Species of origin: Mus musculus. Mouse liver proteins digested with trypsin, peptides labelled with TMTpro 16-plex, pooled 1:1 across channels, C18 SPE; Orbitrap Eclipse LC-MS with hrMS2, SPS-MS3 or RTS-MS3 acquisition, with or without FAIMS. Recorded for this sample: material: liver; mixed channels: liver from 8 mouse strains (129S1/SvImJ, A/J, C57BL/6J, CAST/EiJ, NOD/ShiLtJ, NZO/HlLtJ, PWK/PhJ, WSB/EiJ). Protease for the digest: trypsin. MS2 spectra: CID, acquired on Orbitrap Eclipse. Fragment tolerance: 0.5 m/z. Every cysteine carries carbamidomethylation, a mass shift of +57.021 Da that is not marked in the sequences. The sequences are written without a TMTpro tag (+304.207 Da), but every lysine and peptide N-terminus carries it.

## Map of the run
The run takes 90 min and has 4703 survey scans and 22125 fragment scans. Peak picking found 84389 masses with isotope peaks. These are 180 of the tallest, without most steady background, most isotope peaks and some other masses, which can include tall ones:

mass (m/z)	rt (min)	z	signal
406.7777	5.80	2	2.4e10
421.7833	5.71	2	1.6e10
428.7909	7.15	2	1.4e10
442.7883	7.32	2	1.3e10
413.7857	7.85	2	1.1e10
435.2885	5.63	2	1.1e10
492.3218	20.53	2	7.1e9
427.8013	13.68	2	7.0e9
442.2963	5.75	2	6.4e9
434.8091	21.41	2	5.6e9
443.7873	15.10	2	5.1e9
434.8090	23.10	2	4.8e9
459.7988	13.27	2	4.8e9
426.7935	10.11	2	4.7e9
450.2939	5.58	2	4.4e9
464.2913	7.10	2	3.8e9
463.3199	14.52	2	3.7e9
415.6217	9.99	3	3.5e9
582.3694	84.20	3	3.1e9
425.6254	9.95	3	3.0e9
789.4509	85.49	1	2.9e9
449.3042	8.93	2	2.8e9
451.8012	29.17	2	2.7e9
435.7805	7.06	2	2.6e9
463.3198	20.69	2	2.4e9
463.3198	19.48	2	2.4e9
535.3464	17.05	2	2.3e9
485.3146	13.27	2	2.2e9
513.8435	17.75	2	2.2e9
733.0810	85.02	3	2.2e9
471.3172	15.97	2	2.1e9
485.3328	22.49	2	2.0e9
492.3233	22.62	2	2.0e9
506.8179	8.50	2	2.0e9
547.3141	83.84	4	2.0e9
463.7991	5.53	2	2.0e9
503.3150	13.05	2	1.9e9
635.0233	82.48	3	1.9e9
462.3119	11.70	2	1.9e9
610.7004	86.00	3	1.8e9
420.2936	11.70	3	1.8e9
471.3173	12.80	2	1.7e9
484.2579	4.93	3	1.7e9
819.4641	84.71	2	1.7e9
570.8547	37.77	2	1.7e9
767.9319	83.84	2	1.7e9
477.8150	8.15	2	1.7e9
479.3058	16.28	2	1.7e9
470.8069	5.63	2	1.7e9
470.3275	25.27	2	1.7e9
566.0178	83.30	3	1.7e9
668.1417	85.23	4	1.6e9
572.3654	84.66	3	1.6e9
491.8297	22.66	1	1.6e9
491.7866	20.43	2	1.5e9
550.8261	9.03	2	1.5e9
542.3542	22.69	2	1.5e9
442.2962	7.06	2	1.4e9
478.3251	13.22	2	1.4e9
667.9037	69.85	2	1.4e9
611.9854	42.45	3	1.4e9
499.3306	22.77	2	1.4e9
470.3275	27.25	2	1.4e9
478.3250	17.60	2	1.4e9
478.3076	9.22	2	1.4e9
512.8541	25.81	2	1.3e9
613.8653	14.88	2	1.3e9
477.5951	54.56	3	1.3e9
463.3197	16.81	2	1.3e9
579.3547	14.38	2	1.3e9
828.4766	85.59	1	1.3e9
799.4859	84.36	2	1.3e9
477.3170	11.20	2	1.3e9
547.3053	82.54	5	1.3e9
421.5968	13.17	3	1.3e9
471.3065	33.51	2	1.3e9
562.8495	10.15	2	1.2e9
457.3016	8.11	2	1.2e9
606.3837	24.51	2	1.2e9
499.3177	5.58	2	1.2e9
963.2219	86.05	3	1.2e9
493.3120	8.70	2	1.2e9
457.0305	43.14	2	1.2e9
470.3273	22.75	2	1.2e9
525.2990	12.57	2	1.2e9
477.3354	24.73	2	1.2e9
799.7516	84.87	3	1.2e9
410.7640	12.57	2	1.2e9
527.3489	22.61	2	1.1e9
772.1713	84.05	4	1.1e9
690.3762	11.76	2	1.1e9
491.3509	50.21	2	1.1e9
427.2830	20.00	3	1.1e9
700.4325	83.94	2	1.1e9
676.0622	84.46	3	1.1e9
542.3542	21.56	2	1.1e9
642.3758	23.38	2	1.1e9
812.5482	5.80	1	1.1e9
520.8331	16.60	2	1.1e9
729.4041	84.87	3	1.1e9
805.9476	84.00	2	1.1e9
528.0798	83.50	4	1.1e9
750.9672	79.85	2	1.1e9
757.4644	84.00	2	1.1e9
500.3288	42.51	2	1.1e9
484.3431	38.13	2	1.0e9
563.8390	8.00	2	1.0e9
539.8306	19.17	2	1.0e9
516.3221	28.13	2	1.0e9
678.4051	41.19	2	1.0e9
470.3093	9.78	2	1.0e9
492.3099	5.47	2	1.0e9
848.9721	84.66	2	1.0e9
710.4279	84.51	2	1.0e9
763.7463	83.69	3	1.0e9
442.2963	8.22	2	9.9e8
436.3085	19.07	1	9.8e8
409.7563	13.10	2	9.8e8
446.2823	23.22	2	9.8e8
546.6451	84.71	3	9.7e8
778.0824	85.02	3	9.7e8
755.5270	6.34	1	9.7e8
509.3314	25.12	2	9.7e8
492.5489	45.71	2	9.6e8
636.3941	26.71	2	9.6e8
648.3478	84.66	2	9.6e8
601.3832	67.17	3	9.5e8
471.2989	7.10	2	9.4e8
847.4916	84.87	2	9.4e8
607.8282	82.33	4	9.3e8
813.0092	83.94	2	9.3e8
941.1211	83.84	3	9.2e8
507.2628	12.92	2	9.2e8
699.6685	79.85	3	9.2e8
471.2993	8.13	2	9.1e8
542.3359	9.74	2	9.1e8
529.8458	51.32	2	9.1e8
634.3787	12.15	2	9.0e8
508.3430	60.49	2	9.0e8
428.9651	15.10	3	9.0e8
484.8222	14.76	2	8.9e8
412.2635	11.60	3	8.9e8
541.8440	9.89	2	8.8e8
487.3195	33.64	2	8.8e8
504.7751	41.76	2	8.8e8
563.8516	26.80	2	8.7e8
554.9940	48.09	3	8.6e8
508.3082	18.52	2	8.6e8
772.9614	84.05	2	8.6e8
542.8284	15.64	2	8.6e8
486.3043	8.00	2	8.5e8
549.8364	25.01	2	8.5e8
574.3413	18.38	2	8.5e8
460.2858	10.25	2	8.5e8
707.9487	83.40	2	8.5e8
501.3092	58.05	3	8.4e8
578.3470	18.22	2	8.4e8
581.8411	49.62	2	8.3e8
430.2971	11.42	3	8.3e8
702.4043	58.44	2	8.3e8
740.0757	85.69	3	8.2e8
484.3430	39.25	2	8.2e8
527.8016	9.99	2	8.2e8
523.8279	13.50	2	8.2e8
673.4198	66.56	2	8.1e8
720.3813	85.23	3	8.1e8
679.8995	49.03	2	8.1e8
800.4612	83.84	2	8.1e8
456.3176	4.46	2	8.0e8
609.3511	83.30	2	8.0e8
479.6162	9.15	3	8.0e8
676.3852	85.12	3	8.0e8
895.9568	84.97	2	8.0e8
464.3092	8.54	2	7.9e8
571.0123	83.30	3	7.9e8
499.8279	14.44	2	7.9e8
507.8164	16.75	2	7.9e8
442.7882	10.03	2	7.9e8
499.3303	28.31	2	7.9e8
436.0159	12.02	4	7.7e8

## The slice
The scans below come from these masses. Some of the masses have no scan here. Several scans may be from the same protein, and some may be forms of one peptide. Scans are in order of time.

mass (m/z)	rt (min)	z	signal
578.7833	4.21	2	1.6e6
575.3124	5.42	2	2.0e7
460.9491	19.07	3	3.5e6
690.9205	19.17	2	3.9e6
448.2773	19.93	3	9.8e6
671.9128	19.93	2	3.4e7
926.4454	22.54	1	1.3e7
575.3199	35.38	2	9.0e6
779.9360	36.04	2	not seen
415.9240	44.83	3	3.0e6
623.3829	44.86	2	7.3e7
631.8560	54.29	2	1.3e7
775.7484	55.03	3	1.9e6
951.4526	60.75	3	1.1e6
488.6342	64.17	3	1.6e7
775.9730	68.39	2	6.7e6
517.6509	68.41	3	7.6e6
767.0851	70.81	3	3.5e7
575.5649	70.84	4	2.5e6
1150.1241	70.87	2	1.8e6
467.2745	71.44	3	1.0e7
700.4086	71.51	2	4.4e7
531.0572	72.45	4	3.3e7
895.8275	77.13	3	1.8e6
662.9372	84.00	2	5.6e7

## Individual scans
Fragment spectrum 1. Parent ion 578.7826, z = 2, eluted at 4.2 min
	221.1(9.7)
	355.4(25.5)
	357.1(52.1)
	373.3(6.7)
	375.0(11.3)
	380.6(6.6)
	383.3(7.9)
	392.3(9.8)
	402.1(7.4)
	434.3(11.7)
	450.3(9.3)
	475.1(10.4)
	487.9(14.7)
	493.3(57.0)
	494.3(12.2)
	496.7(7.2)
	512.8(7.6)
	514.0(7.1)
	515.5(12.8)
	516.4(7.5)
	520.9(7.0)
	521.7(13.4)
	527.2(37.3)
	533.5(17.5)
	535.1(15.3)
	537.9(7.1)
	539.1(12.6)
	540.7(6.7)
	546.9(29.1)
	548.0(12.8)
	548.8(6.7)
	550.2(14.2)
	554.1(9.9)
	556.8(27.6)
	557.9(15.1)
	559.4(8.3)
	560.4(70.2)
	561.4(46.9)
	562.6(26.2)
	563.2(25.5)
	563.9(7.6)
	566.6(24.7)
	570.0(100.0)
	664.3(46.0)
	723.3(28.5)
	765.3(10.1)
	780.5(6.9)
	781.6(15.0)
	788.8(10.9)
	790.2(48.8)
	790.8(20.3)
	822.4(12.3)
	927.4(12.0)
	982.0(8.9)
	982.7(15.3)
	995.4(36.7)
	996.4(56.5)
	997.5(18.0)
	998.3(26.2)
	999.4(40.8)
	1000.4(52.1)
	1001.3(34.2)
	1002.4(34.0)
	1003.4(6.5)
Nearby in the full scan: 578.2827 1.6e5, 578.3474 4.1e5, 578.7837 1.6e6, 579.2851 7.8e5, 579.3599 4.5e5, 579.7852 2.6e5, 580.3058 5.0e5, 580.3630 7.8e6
Marked peaks:
m/z 392.3: y3
m/z 434.3: b1
m/z 493.3: y4
m/z 494.3: y4 M+1
m/z 535.1: b2
m/z 570.0: p-18^2+
m/z 664.3: b3
m/z 723.3: y6
m/z 765.3: b4
m/z 822.4: b5
Sequence: ETETGCR
Estimated probability: 95%
Source protein: Murinoglobulin-1 (Mug1, P28665)

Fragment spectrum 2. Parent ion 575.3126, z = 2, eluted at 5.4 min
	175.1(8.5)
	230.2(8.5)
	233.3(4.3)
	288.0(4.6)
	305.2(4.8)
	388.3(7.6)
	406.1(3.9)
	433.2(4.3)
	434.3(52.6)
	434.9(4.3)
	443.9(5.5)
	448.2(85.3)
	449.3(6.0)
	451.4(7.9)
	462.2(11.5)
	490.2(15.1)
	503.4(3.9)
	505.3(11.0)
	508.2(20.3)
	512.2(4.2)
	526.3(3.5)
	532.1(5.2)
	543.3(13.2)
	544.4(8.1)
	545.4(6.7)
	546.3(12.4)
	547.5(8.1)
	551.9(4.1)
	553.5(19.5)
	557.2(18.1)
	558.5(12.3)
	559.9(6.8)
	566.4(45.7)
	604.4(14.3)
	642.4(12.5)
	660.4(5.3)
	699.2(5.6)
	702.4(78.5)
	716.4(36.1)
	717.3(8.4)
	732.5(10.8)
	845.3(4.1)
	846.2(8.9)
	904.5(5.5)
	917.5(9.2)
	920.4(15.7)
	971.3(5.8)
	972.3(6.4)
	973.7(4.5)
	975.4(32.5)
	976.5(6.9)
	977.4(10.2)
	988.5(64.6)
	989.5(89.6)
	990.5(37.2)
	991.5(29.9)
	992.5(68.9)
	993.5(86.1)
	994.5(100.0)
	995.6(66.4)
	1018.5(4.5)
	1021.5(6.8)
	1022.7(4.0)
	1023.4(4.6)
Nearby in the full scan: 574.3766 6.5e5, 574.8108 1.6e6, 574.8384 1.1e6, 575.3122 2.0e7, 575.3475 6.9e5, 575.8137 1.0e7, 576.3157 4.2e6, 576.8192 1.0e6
Marked peaks:
m/z 175.1: y1
m/z 434.3: b1
m/z 505.3: b2
m/z 546.3: y4
m/z 566.4: p-18^2+
m/z 604.4: b3
m/z 716.4: y6
m/z 717.3: y6 M+1
m/z 732.5: b4
m/z 975.4: b6
m/z 976.5: b6 M+1
Sequence: EAVQNER
Estimated probability: 90%
Source protein: Hepatocyte nuclear factor 4-alpha (Hnf4a, P49698) (or a close relative)

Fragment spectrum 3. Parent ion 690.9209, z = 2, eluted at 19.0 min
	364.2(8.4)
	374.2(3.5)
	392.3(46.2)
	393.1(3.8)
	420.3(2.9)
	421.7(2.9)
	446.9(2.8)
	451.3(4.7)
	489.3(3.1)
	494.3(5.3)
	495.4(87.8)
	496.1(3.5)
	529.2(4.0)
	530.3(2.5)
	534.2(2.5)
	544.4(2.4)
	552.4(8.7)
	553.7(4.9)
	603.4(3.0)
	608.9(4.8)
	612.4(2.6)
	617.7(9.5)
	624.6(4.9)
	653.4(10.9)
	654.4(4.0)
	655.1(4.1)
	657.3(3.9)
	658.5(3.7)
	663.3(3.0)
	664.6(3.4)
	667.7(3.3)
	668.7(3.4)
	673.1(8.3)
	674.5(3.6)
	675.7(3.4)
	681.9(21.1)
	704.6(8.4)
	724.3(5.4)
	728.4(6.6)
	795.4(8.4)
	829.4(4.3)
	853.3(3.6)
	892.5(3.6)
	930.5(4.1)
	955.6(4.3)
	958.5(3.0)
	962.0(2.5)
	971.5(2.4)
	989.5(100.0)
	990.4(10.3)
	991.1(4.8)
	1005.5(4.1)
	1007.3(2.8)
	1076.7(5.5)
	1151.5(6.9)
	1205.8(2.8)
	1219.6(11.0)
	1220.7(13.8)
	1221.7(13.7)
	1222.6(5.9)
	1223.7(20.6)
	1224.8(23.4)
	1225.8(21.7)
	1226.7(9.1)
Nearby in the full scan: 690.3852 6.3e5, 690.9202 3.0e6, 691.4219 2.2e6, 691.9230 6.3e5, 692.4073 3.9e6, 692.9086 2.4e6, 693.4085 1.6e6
Marked peaks:
m/z 364.2: a1
m/z 392.3: b1
m/z 393.1: b1 M+1
m/z 451.3: y1
m/z 489.3: b2
m/z 495.4: y7^2+
m/z 552.4: y2
m/z 653.4: y3
m/z 654.4: y3 M+1
m/z 657.3: b4
m/z 681.9: p-18^2+
m/z 728.4: b5
m/z 795.4: y5
m/z 829.4: b6
m/z 892.5: y6
m/z 930.5: b7
m/z 971.5: y7-18
m/z 989.5: y7
m/z 990.4: y7 M+1
Sequence: SPPAATTK
Estimated probability: 99%
Source protein: Membrane progesterone receptor epsilon (Paqr9, Q6TCG2)

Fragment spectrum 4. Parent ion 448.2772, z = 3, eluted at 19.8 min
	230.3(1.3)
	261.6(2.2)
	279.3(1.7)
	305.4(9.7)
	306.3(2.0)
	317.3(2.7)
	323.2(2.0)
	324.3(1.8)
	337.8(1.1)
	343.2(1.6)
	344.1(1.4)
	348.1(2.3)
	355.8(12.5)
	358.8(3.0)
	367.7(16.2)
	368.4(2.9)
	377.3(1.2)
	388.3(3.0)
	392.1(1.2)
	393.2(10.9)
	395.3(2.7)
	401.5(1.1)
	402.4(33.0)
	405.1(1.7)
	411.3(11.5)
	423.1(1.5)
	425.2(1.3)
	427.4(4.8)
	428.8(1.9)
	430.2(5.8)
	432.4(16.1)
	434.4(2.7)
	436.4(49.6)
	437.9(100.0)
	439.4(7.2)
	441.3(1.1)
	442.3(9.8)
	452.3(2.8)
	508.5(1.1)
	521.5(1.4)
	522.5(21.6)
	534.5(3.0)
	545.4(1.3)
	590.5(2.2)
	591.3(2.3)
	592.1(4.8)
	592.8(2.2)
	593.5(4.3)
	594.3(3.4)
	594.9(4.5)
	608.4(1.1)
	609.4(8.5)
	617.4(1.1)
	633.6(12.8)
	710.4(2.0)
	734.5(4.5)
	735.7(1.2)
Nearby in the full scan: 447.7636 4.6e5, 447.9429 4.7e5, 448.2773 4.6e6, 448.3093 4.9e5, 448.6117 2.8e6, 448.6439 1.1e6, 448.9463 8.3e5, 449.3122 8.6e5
Marked peaks:
m/z 305.4: y3^2+
m/z 317.3: b4^2+
m/z 355.8: y4^2+
m/z 367.7: b5^2+
m/z 402.4: b6-18^2+
m/z 411.3: b6^2+
m/z 434.4: y1-17
m/z 437.9: b7-18^2+
m/z 522.5: y2
m/z 534.5: b3
m/z 609.4: y3
m/z 633.6: b4
m/z 710.4: y4
m/z 734.5: b5
m/z 735.7: b5 M+1
Sequence: GTAVTSAK
Estimated probability: 98%
Source protein: Serine hydrolase BPHL (Bphl, Q8R164)

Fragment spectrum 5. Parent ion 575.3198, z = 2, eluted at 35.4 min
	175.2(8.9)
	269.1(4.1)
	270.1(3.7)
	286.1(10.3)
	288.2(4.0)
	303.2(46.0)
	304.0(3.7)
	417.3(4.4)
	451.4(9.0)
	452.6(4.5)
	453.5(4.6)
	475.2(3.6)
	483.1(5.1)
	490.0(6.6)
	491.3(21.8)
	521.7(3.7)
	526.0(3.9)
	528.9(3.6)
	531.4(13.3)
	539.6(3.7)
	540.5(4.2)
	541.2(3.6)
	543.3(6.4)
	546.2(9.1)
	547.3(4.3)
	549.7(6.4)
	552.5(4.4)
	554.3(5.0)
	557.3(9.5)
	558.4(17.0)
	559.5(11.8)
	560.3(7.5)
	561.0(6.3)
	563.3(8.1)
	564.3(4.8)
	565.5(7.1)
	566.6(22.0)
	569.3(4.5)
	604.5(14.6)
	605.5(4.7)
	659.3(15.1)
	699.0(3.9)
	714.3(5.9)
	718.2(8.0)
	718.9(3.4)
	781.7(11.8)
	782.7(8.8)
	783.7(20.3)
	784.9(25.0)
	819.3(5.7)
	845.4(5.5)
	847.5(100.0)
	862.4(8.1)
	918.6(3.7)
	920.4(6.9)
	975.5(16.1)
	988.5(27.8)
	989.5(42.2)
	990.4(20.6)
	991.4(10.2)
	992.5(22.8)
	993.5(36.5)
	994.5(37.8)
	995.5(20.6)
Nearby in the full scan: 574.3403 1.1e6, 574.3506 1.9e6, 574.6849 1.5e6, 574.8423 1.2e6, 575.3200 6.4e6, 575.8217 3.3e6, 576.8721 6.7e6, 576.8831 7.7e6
Marked peaks:
m/z 175.2: y1
m/z 286.1: y2-17
m/z 303.2: y2
m/z 475.2: y4
m/z 491.3: b1
m/z 546.2: y5
m/z 547.3: y5 M+1
m/z 566.6: p-18^2+
m/z 604.5: b2
m/z 605.5: b2 M+1
m/z 659.3: y6
m/z 847.5: b5
m/z 975.5: b6
Sequence: WIADGQR
Estimated probability: 35%
Competing matches: something unlisted (confidence 65%)
Source protein: tRNA (guanine(10)-N(2))-methyltransferase TRMT11 (Trmt11, Q9CWH5), if the peptide is right

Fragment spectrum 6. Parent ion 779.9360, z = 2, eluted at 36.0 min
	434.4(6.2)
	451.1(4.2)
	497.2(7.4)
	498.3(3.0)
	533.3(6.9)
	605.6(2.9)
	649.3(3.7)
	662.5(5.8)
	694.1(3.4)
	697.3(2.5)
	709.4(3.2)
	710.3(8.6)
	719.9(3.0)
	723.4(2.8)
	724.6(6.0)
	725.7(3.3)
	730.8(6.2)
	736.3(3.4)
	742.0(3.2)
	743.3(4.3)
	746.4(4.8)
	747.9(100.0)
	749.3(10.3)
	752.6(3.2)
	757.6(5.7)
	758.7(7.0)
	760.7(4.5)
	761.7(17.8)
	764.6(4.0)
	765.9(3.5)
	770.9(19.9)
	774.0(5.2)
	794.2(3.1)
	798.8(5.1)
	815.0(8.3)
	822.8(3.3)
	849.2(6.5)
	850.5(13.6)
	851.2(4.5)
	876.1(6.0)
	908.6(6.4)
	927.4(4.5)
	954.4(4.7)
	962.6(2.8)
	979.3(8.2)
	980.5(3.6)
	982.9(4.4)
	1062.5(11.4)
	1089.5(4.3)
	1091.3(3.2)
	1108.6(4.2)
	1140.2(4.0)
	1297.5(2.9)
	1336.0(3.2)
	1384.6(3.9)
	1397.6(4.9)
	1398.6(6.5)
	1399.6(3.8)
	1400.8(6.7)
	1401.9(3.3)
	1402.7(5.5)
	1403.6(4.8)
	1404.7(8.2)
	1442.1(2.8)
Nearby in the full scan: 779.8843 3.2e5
Marked peaks:
m/z 533.3: b2
m/z 761.7: b4
m/z 770.9: p-18^2+
m/z 908.6: b5
Sequence: EVVEM(ox)AEK
Estimated probability: 90%
Source protein: Phytanoyl-CoA dioxygenase, peroxisomal (Phyh, O35386)

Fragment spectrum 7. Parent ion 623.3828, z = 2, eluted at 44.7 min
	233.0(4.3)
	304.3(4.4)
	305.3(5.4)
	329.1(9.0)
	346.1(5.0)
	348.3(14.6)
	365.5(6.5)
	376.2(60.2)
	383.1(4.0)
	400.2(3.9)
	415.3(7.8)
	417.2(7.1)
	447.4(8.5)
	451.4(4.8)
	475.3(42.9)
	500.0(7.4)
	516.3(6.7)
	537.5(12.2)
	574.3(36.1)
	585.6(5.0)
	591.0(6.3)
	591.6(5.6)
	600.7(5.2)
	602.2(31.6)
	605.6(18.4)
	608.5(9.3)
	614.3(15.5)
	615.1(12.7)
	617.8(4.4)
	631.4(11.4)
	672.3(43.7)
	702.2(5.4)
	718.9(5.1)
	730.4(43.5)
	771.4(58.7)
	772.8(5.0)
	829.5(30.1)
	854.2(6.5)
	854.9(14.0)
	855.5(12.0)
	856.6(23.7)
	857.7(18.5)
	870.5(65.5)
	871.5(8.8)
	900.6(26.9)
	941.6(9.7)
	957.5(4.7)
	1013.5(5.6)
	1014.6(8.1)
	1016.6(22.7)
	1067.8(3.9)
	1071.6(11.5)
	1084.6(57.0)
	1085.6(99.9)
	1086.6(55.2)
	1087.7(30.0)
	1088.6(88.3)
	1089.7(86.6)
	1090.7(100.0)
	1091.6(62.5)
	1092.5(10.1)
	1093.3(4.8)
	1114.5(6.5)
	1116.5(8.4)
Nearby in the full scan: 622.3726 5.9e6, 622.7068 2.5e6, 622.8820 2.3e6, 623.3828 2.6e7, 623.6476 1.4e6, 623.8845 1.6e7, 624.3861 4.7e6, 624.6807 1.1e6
Marked peaks:
m/z 329.1: y4-17
m/z 346.1: y4
m/z 348.3: a1
m/z 376.2: b1
m/z 400.2: y5-17
m/z 417.2: y5
m/z 447.4: a2
m/z 475.3: b2
m/z 516.3: y6
m/z 574.3: b3
m/z 614.3: p-18^2+
m/z 631.4: b4
m/z 672.3: y8
m/z 730.4: b5
m/z 771.4: y9
m/z 829.5: b6
m/z 870.5: y10
m/z 871.5: y10 M+1
m/z 900.6: b7
m/z 957.5: b8
m/z 1014.6: b9
m/z 1071.6: b10
Sequence: AVVGVVAGGGR
Estimated probability: 99%
Source protein: Large ribosomal subunit protein uL2 (Rpl8, P62918)

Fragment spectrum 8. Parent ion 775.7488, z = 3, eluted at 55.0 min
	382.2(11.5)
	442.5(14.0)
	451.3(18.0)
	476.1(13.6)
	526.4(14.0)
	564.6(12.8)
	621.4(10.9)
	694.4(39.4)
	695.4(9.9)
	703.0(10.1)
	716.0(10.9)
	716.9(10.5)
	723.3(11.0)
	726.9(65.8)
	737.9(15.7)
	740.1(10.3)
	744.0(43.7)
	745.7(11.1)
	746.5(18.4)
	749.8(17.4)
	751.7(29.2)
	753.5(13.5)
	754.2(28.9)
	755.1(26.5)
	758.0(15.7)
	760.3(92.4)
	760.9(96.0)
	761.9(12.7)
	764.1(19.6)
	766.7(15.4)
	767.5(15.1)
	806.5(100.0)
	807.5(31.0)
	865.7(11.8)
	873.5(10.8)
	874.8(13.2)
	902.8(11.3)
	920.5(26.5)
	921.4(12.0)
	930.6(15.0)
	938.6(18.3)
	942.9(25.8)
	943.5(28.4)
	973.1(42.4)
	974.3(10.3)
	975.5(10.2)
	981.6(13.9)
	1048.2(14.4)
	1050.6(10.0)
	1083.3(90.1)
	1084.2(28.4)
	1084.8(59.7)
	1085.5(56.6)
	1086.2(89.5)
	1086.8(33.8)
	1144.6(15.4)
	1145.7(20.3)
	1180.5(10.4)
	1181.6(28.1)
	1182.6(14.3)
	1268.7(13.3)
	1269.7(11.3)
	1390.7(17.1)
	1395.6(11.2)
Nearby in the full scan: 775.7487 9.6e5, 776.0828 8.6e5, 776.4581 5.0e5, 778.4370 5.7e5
Marked peaks:
m/z 451.3: y1
m/z 694.4: b11-18^2+
m/z 760.9: b12^2+
m/z 806.5: y4
m/z 807.5: y4 M+1
m/z 873.5: b14^2+
m/z 920.5: y5
m/z 921.4: y5 M+1
m/z 975.5: y15^2+
m/z 1144.6: y7
m/z 1181.6: b9
m/z 1182.6: b9 M+1
m/z 1268.7: b10
m/z 1269.7: b10 M+1
Sequence: ASGNYATVISHNPET(fo)K
Estimated probability: 40%
Competing matches: something unlisted (confidence 60%)
Source protein: Large ribosomal subunit protein uL2 (Rpl8, P62918), if the peptide is right

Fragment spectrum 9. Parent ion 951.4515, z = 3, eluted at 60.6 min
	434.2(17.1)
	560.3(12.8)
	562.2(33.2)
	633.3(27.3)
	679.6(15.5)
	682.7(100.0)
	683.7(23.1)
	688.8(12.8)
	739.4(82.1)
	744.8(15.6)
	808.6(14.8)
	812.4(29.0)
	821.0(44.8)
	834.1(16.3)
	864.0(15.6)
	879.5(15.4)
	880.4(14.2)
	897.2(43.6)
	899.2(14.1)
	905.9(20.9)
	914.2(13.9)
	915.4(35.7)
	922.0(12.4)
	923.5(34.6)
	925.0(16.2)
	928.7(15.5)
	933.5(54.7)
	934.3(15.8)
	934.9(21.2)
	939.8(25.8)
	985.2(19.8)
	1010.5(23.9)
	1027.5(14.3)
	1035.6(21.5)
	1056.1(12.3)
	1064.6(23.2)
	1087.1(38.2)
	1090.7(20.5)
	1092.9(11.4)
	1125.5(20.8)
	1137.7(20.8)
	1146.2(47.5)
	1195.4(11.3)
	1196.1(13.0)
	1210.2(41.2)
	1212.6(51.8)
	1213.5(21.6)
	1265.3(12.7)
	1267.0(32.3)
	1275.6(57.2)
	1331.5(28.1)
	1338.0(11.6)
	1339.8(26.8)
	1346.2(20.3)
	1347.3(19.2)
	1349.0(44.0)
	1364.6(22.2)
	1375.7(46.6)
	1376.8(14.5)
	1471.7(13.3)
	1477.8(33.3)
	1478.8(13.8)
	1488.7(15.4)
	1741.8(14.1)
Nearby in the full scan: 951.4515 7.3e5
Marked peaks:
m/z 434.2: y3
m/z 562.2: y4
m/z 679.6: y11-18^2+
m/z 739.4: b11^2+
m/z 744.8: y12^2+
m/z 808.6: b5
m/z 821.0: b12^2+
m/z 879.5: y7-17
m/z 922.0: b14^2+
m/z 1010.5: y8
m/z 1064.6: b17^2+
m/z 1125.5: y9
m/z 1137.7: b8
m/z 1146.2: b18^2+
m/z 1210.2: b19^2+
m/z 1212.6: y10
m/z 1213.5: y10 M+1
m/z 1275.6: b20^2+
m/z 1339.8: b21^2+
m/z 1375.7: y11
m/z 1376.8: y11 M+1
m/z 1471.7: y12-17
m/z 1477.8: b11
m/z 1478.8: b11 M+1
m/z 1488.7: y12
Sequence: TSSDLNSQQVLYSDNNGYQMQR
Estimated probability: 99%
Source protein: Epididymis-specific alpha-mannosidase (Man2b2, O54782)

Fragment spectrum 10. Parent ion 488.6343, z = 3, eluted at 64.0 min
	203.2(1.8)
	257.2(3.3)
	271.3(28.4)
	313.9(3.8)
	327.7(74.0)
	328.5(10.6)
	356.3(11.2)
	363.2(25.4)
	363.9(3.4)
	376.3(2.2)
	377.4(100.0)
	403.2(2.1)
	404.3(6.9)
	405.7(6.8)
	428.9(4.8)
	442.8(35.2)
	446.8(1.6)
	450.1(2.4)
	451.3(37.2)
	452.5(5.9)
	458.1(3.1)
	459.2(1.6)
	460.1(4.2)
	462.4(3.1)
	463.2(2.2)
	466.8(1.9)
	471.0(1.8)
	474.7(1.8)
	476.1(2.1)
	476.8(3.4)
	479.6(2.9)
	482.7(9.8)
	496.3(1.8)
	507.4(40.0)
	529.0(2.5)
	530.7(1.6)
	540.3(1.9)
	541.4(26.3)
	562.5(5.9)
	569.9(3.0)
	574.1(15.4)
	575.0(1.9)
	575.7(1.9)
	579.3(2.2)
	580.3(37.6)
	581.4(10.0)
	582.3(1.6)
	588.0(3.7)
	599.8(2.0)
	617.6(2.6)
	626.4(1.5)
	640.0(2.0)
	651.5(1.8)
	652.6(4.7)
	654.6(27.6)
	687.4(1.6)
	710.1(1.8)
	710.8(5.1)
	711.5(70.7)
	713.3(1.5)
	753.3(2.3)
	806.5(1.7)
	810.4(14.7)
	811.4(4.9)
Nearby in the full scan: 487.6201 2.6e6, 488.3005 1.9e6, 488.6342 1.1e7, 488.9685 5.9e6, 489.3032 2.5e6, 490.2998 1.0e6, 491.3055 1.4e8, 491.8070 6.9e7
Marked peaks:
m/z 271.3: b2^2+
m/z 327.7: b3^2+
m/z 356.3: y3^2+
m/z 376.3: a1
m/z 377.4: b4^2+
m/z 404.3: b1
m/z 405.7: y4^2+
m/z 442.8: b5^2+
m/z 451.3: y1
m/z 452.5: y1 M+1
m/z 462.4: y5^2+
m/z 482.7: p-18^3+
m/z 507.4: b6^2+
m/z 541.4: b2
m/z 580.3: y2
m/z 581.4: y2 M+1
m/z 654.6: b3
m/z 711.5: y3
m/z 810.4: y4
m/z 811.4: y4 M+1
Sequence: VHLVMEK
Estimated probability: 99%
Source protein: Phytanoyl-CoA dioxygenase, peroxisomal (Phyh, O35386)

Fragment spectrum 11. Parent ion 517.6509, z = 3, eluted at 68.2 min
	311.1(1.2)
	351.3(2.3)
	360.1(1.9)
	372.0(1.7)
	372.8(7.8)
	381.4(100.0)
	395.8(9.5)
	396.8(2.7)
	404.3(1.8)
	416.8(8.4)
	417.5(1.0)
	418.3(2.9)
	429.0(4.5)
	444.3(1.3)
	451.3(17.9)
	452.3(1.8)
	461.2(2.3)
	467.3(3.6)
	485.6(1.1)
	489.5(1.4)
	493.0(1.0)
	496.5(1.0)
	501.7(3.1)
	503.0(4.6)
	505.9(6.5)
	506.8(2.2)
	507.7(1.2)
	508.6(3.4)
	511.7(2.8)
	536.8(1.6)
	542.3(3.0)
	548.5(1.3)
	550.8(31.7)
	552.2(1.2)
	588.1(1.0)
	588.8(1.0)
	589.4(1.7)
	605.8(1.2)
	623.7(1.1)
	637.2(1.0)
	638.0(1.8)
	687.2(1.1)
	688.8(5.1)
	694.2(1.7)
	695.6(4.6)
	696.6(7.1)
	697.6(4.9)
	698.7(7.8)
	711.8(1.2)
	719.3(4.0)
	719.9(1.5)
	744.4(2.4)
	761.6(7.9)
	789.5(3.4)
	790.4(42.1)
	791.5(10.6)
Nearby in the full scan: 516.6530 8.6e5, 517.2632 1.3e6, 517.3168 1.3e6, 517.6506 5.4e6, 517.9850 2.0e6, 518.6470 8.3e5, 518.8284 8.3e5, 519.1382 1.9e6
Marked peaks:
m/z 381.4: y4^2+
m/z 395.8: b5^2+
m/z 416.8: y5^2+
m/z 451.3: y1
m/z 452.3: y1 M+1
m/z 550.8: b8^2+
m/z 761.6: y4
m/z 790.4: b5
m/z 791.5: b5 M+1
Sequence: DVSLAPNVK
Estimated probability: 95%
Source protein: UDP-glucuronosyltransferase 3A1 (Ugt3a1, Q3UP75) (or a close relative)

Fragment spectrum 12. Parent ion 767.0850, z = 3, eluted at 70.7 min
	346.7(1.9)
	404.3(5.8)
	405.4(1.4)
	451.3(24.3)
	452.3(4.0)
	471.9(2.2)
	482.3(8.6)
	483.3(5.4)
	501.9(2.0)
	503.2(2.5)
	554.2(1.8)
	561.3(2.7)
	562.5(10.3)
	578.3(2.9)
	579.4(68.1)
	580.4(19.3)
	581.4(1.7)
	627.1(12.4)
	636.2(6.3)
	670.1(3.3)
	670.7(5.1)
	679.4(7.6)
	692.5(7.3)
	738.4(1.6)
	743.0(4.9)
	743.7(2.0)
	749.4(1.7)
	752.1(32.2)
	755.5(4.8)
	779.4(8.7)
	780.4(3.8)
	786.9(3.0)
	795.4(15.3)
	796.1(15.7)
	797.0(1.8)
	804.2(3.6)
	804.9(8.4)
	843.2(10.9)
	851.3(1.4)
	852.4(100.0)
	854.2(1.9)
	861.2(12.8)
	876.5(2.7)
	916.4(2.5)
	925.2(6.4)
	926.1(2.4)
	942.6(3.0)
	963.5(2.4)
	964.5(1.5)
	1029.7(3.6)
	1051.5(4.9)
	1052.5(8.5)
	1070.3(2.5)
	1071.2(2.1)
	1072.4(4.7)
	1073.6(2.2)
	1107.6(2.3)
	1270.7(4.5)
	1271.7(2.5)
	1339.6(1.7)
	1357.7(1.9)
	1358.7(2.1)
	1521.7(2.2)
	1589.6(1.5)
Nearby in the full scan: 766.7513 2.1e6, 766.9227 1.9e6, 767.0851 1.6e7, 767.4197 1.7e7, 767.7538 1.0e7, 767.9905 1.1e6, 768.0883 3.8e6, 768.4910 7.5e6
Marked peaks:
m/z 404.3: b1
m/z 405.4: b1 M+1
m/z 451.3: y1
m/z 452.3: y1 M+1
m/z 471.9: y5^2+
m/z 482.3: b7^2+
m/z 501.9: b8-18^2+
m/z 561.3: y2-18
m/z 579.4: y2
m/z 580.4: y2 M+1
m/z 627.1: b10-18^2+
m/z 679.4: b11^2+
m/z 692.5: y3
m/z 752.1: b12-18^2+
m/z 779.4: y4
m/z 780.4: y4 M+1
m/z 795.4: b13-18^2+
m/z 852.4: b14-18^2+
m/z 861.2: b14^2+
m/z 876.5: b6
m/z 925.2: b15^2+
m/z 942.6: y5
m/z 963.5: b7
m/z 964.5: b7 M+1
m/z 1029.7: y6
m/z 1107.6: b9
m/z 1270.7: b10
m/z 1271.7: b10 M+1
m/z 1357.7: b11
Sequence: VVGNTTSGSYSYSIQK
Estimated probability: 99%
Source protein: Dimethylglycine dehydrogenase, mitochondrial (Dmgdh, Q9DBT9)

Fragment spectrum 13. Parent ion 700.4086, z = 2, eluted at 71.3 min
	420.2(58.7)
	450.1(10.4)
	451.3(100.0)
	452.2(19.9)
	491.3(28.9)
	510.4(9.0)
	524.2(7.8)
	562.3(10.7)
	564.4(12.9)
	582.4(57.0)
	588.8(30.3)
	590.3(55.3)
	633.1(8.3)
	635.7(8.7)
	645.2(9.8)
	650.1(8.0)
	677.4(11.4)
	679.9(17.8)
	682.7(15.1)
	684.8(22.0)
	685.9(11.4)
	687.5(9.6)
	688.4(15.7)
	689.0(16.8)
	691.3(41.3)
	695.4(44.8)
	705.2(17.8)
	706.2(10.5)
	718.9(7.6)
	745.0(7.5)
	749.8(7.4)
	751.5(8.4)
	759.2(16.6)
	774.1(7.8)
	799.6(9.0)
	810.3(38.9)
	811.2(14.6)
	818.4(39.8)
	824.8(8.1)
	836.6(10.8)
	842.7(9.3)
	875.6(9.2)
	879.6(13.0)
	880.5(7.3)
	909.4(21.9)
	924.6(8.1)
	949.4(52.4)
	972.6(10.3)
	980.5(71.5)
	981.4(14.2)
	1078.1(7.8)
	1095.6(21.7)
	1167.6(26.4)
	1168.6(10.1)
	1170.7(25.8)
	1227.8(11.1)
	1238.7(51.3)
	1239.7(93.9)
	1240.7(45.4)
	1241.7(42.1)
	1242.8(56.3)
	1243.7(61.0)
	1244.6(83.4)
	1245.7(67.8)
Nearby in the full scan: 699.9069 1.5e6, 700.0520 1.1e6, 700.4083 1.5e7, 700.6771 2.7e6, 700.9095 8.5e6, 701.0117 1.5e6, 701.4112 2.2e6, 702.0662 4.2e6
Marked peaks:
m/z 420.2: b1
m/z 451.3: y1
m/z 452.2: y1 M+1
m/z 491.3: b2
m/z 562.3: a3
m/z 582.4: y2
m/z 590.3: b3
m/z 677.4: y3-18 or a4
m/z 691.3: p-18^2+
m/z 695.4: y3
m/z 705.2: b4
m/z 706.2: b4 M+1
m/z 810.3: y4
m/z 811.2: y4 M+1
m/z 818.4: b5
m/z 909.4: y5
m/z 949.4: b6
m/z 980.5: y6
m/z 981.4: y6 M+1
Sequence: DAVDLMK
Estimated probability: 99%
Source protein: Serine hydrolase BPHL (Bphl, Q8R164)

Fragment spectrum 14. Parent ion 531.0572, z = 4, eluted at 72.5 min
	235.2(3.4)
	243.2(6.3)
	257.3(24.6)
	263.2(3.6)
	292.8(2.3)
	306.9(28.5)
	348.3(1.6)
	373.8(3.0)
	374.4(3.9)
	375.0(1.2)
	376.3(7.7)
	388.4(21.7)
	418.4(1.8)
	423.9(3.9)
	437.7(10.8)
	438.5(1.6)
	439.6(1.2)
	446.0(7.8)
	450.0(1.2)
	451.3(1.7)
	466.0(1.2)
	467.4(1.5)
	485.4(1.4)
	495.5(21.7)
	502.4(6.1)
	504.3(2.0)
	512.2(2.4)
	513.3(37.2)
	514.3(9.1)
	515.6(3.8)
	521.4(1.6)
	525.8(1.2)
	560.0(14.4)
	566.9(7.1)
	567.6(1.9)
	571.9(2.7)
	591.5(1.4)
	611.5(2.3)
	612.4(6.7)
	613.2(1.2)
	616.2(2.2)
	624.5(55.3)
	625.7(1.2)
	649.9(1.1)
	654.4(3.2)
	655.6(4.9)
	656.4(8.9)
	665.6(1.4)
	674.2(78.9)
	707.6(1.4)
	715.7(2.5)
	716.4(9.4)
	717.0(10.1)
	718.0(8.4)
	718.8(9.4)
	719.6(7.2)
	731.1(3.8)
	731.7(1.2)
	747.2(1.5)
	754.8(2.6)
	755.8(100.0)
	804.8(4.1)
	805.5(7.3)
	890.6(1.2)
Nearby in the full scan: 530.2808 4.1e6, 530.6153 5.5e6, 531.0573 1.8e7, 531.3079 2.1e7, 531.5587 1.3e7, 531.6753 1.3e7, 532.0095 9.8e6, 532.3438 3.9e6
Marked peaks:
m/z 257.3: b2^2+
m/z 306.9: b3^2+
m/z 376.3: b1
m/z 388.4: b4^2+
m/z 437.7: b5^2+
m/z 446.0: y4^2+
m/z 495.5: y5^2+ or b2-18
m/z 502.4: b6^2+
m/z 513.3: b2
m/z 514.3: b2 M+1
m/z 560.0: y6^2+
m/z 566.9: b7^2+
m/z 612.4: b3
m/z 613.2: b3 M+1
m/z 624.5: y7^2+
m/z 674.2: y8^2+
m/z 755.8: y9^2+
Sequence: AHVYVEEVPWKR
Estimated probability: 99%
Source protein: Uricase (Uox, P25688)

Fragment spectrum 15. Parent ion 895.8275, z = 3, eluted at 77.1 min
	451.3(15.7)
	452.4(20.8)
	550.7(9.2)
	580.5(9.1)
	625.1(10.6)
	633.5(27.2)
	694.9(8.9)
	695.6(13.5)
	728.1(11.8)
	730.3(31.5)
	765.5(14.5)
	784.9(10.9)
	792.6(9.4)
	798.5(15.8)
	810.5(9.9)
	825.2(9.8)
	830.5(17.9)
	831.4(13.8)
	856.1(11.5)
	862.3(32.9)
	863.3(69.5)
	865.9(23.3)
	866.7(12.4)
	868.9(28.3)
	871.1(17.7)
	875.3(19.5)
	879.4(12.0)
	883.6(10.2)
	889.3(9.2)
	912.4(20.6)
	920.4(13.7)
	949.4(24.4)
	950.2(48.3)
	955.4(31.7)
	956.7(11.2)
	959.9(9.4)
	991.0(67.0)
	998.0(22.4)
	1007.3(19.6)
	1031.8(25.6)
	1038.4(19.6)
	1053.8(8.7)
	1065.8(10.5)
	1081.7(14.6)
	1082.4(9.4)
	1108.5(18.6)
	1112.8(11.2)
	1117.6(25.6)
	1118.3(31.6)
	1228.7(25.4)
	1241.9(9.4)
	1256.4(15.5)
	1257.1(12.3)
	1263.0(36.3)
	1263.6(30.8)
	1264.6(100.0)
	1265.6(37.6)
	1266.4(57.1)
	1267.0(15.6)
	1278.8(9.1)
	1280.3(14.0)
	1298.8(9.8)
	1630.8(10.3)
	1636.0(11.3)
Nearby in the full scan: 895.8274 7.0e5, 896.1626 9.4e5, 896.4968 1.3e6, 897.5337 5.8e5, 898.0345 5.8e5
Marked peaks:
m/z 451.3: y1
m/z 765.5: y4
m/z 862.3: y5
m/z 865.9: y10^2+
m/z 868.9: b10^2+
m/z 912.4: b11^2+
m/z 949.4: y6
m/z 955.4: b6
m/z 1053.8: y13^2+ or b14^2+
m/z 1082.4: y14^2+
m/z 1117.6: y15^2+
m/z 1118.3: b15^2+
Sequence: FAGPYDKGEYSPSVQK
Estimated probability: 99%
Source protein: Uricase (Uox, P25688)

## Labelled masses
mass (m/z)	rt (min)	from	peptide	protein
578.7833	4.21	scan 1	ETETGCR	Mug1
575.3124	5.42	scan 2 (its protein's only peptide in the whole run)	EAVQNER	Hnf4a (or a close relative) (rests on one peptide)
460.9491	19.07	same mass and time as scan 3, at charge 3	SPPAATTK	Paqr9
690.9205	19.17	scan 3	SPPAATTK	Paqr9
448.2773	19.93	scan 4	GTAVTSAK	Bphl
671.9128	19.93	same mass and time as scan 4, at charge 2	GTAVTSAK	Bphl
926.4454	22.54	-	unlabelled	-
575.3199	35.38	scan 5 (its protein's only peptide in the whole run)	WIADGQR (only a guess)	Trmt11, if the peptide is right (rests on one peptide)
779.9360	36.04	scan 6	EVVEM(ox)AEK	Phyh
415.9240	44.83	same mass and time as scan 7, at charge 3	AVVGVVAGGGR	Rpl8
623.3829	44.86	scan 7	AVVGVVAGGGR	Rpl8
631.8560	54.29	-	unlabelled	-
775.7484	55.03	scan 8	ASGNYATVISHNPET(fo)K (only a guess)	Rpl8, if the peptide is right
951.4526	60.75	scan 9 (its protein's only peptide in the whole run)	TSSDLNSQQVLYSDNNGYQMQR	Man2b2 (rests on one peptide)
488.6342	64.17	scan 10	VHLVMEK	Phyh
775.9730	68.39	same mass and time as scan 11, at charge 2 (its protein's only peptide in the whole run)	DVSLAPNVK	Ugt3a1 (or a close relative) (rests on one peptide)
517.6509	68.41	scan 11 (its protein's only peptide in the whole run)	DVSLAPNVK	Ugt3a1 (or a close relative) (rests on one peptide)
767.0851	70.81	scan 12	VVGNTTSGSYSYSIQK	Dmgdh
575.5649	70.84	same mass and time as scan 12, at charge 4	VVGNTTSGSYSYSIQK	Dmgdh
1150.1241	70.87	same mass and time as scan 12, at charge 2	VVGNTTSGSYSYSIQK	Dmgdh
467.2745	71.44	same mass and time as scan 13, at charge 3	DAVDLMK	Bphl
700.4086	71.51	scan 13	DAVDLMK	Bphl
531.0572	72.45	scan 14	AHVYVEEVPWKR	Uox
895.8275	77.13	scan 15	FAGPYDKGEYSPSVQK	Uox
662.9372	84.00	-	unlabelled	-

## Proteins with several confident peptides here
- Scans 4 and 13: 2 peptides of Serine hydrolase BPHL (Bphl, Q8R164). These scans cover residues 36-43 and 120-126 of its 291 residues.
- Scans 6 and 10: 2 peptides of Phytanoyl-CoA dioxygenase, peroxisomal (Phyh, O35386). These scans cover residues 246-252 and 303-310 of its 338 residues.
- Scans 14 and 15: 2 peptides of Uricase (Uox, P25688). These scans cover residues 108-119 and 221-236 of its 303 residues.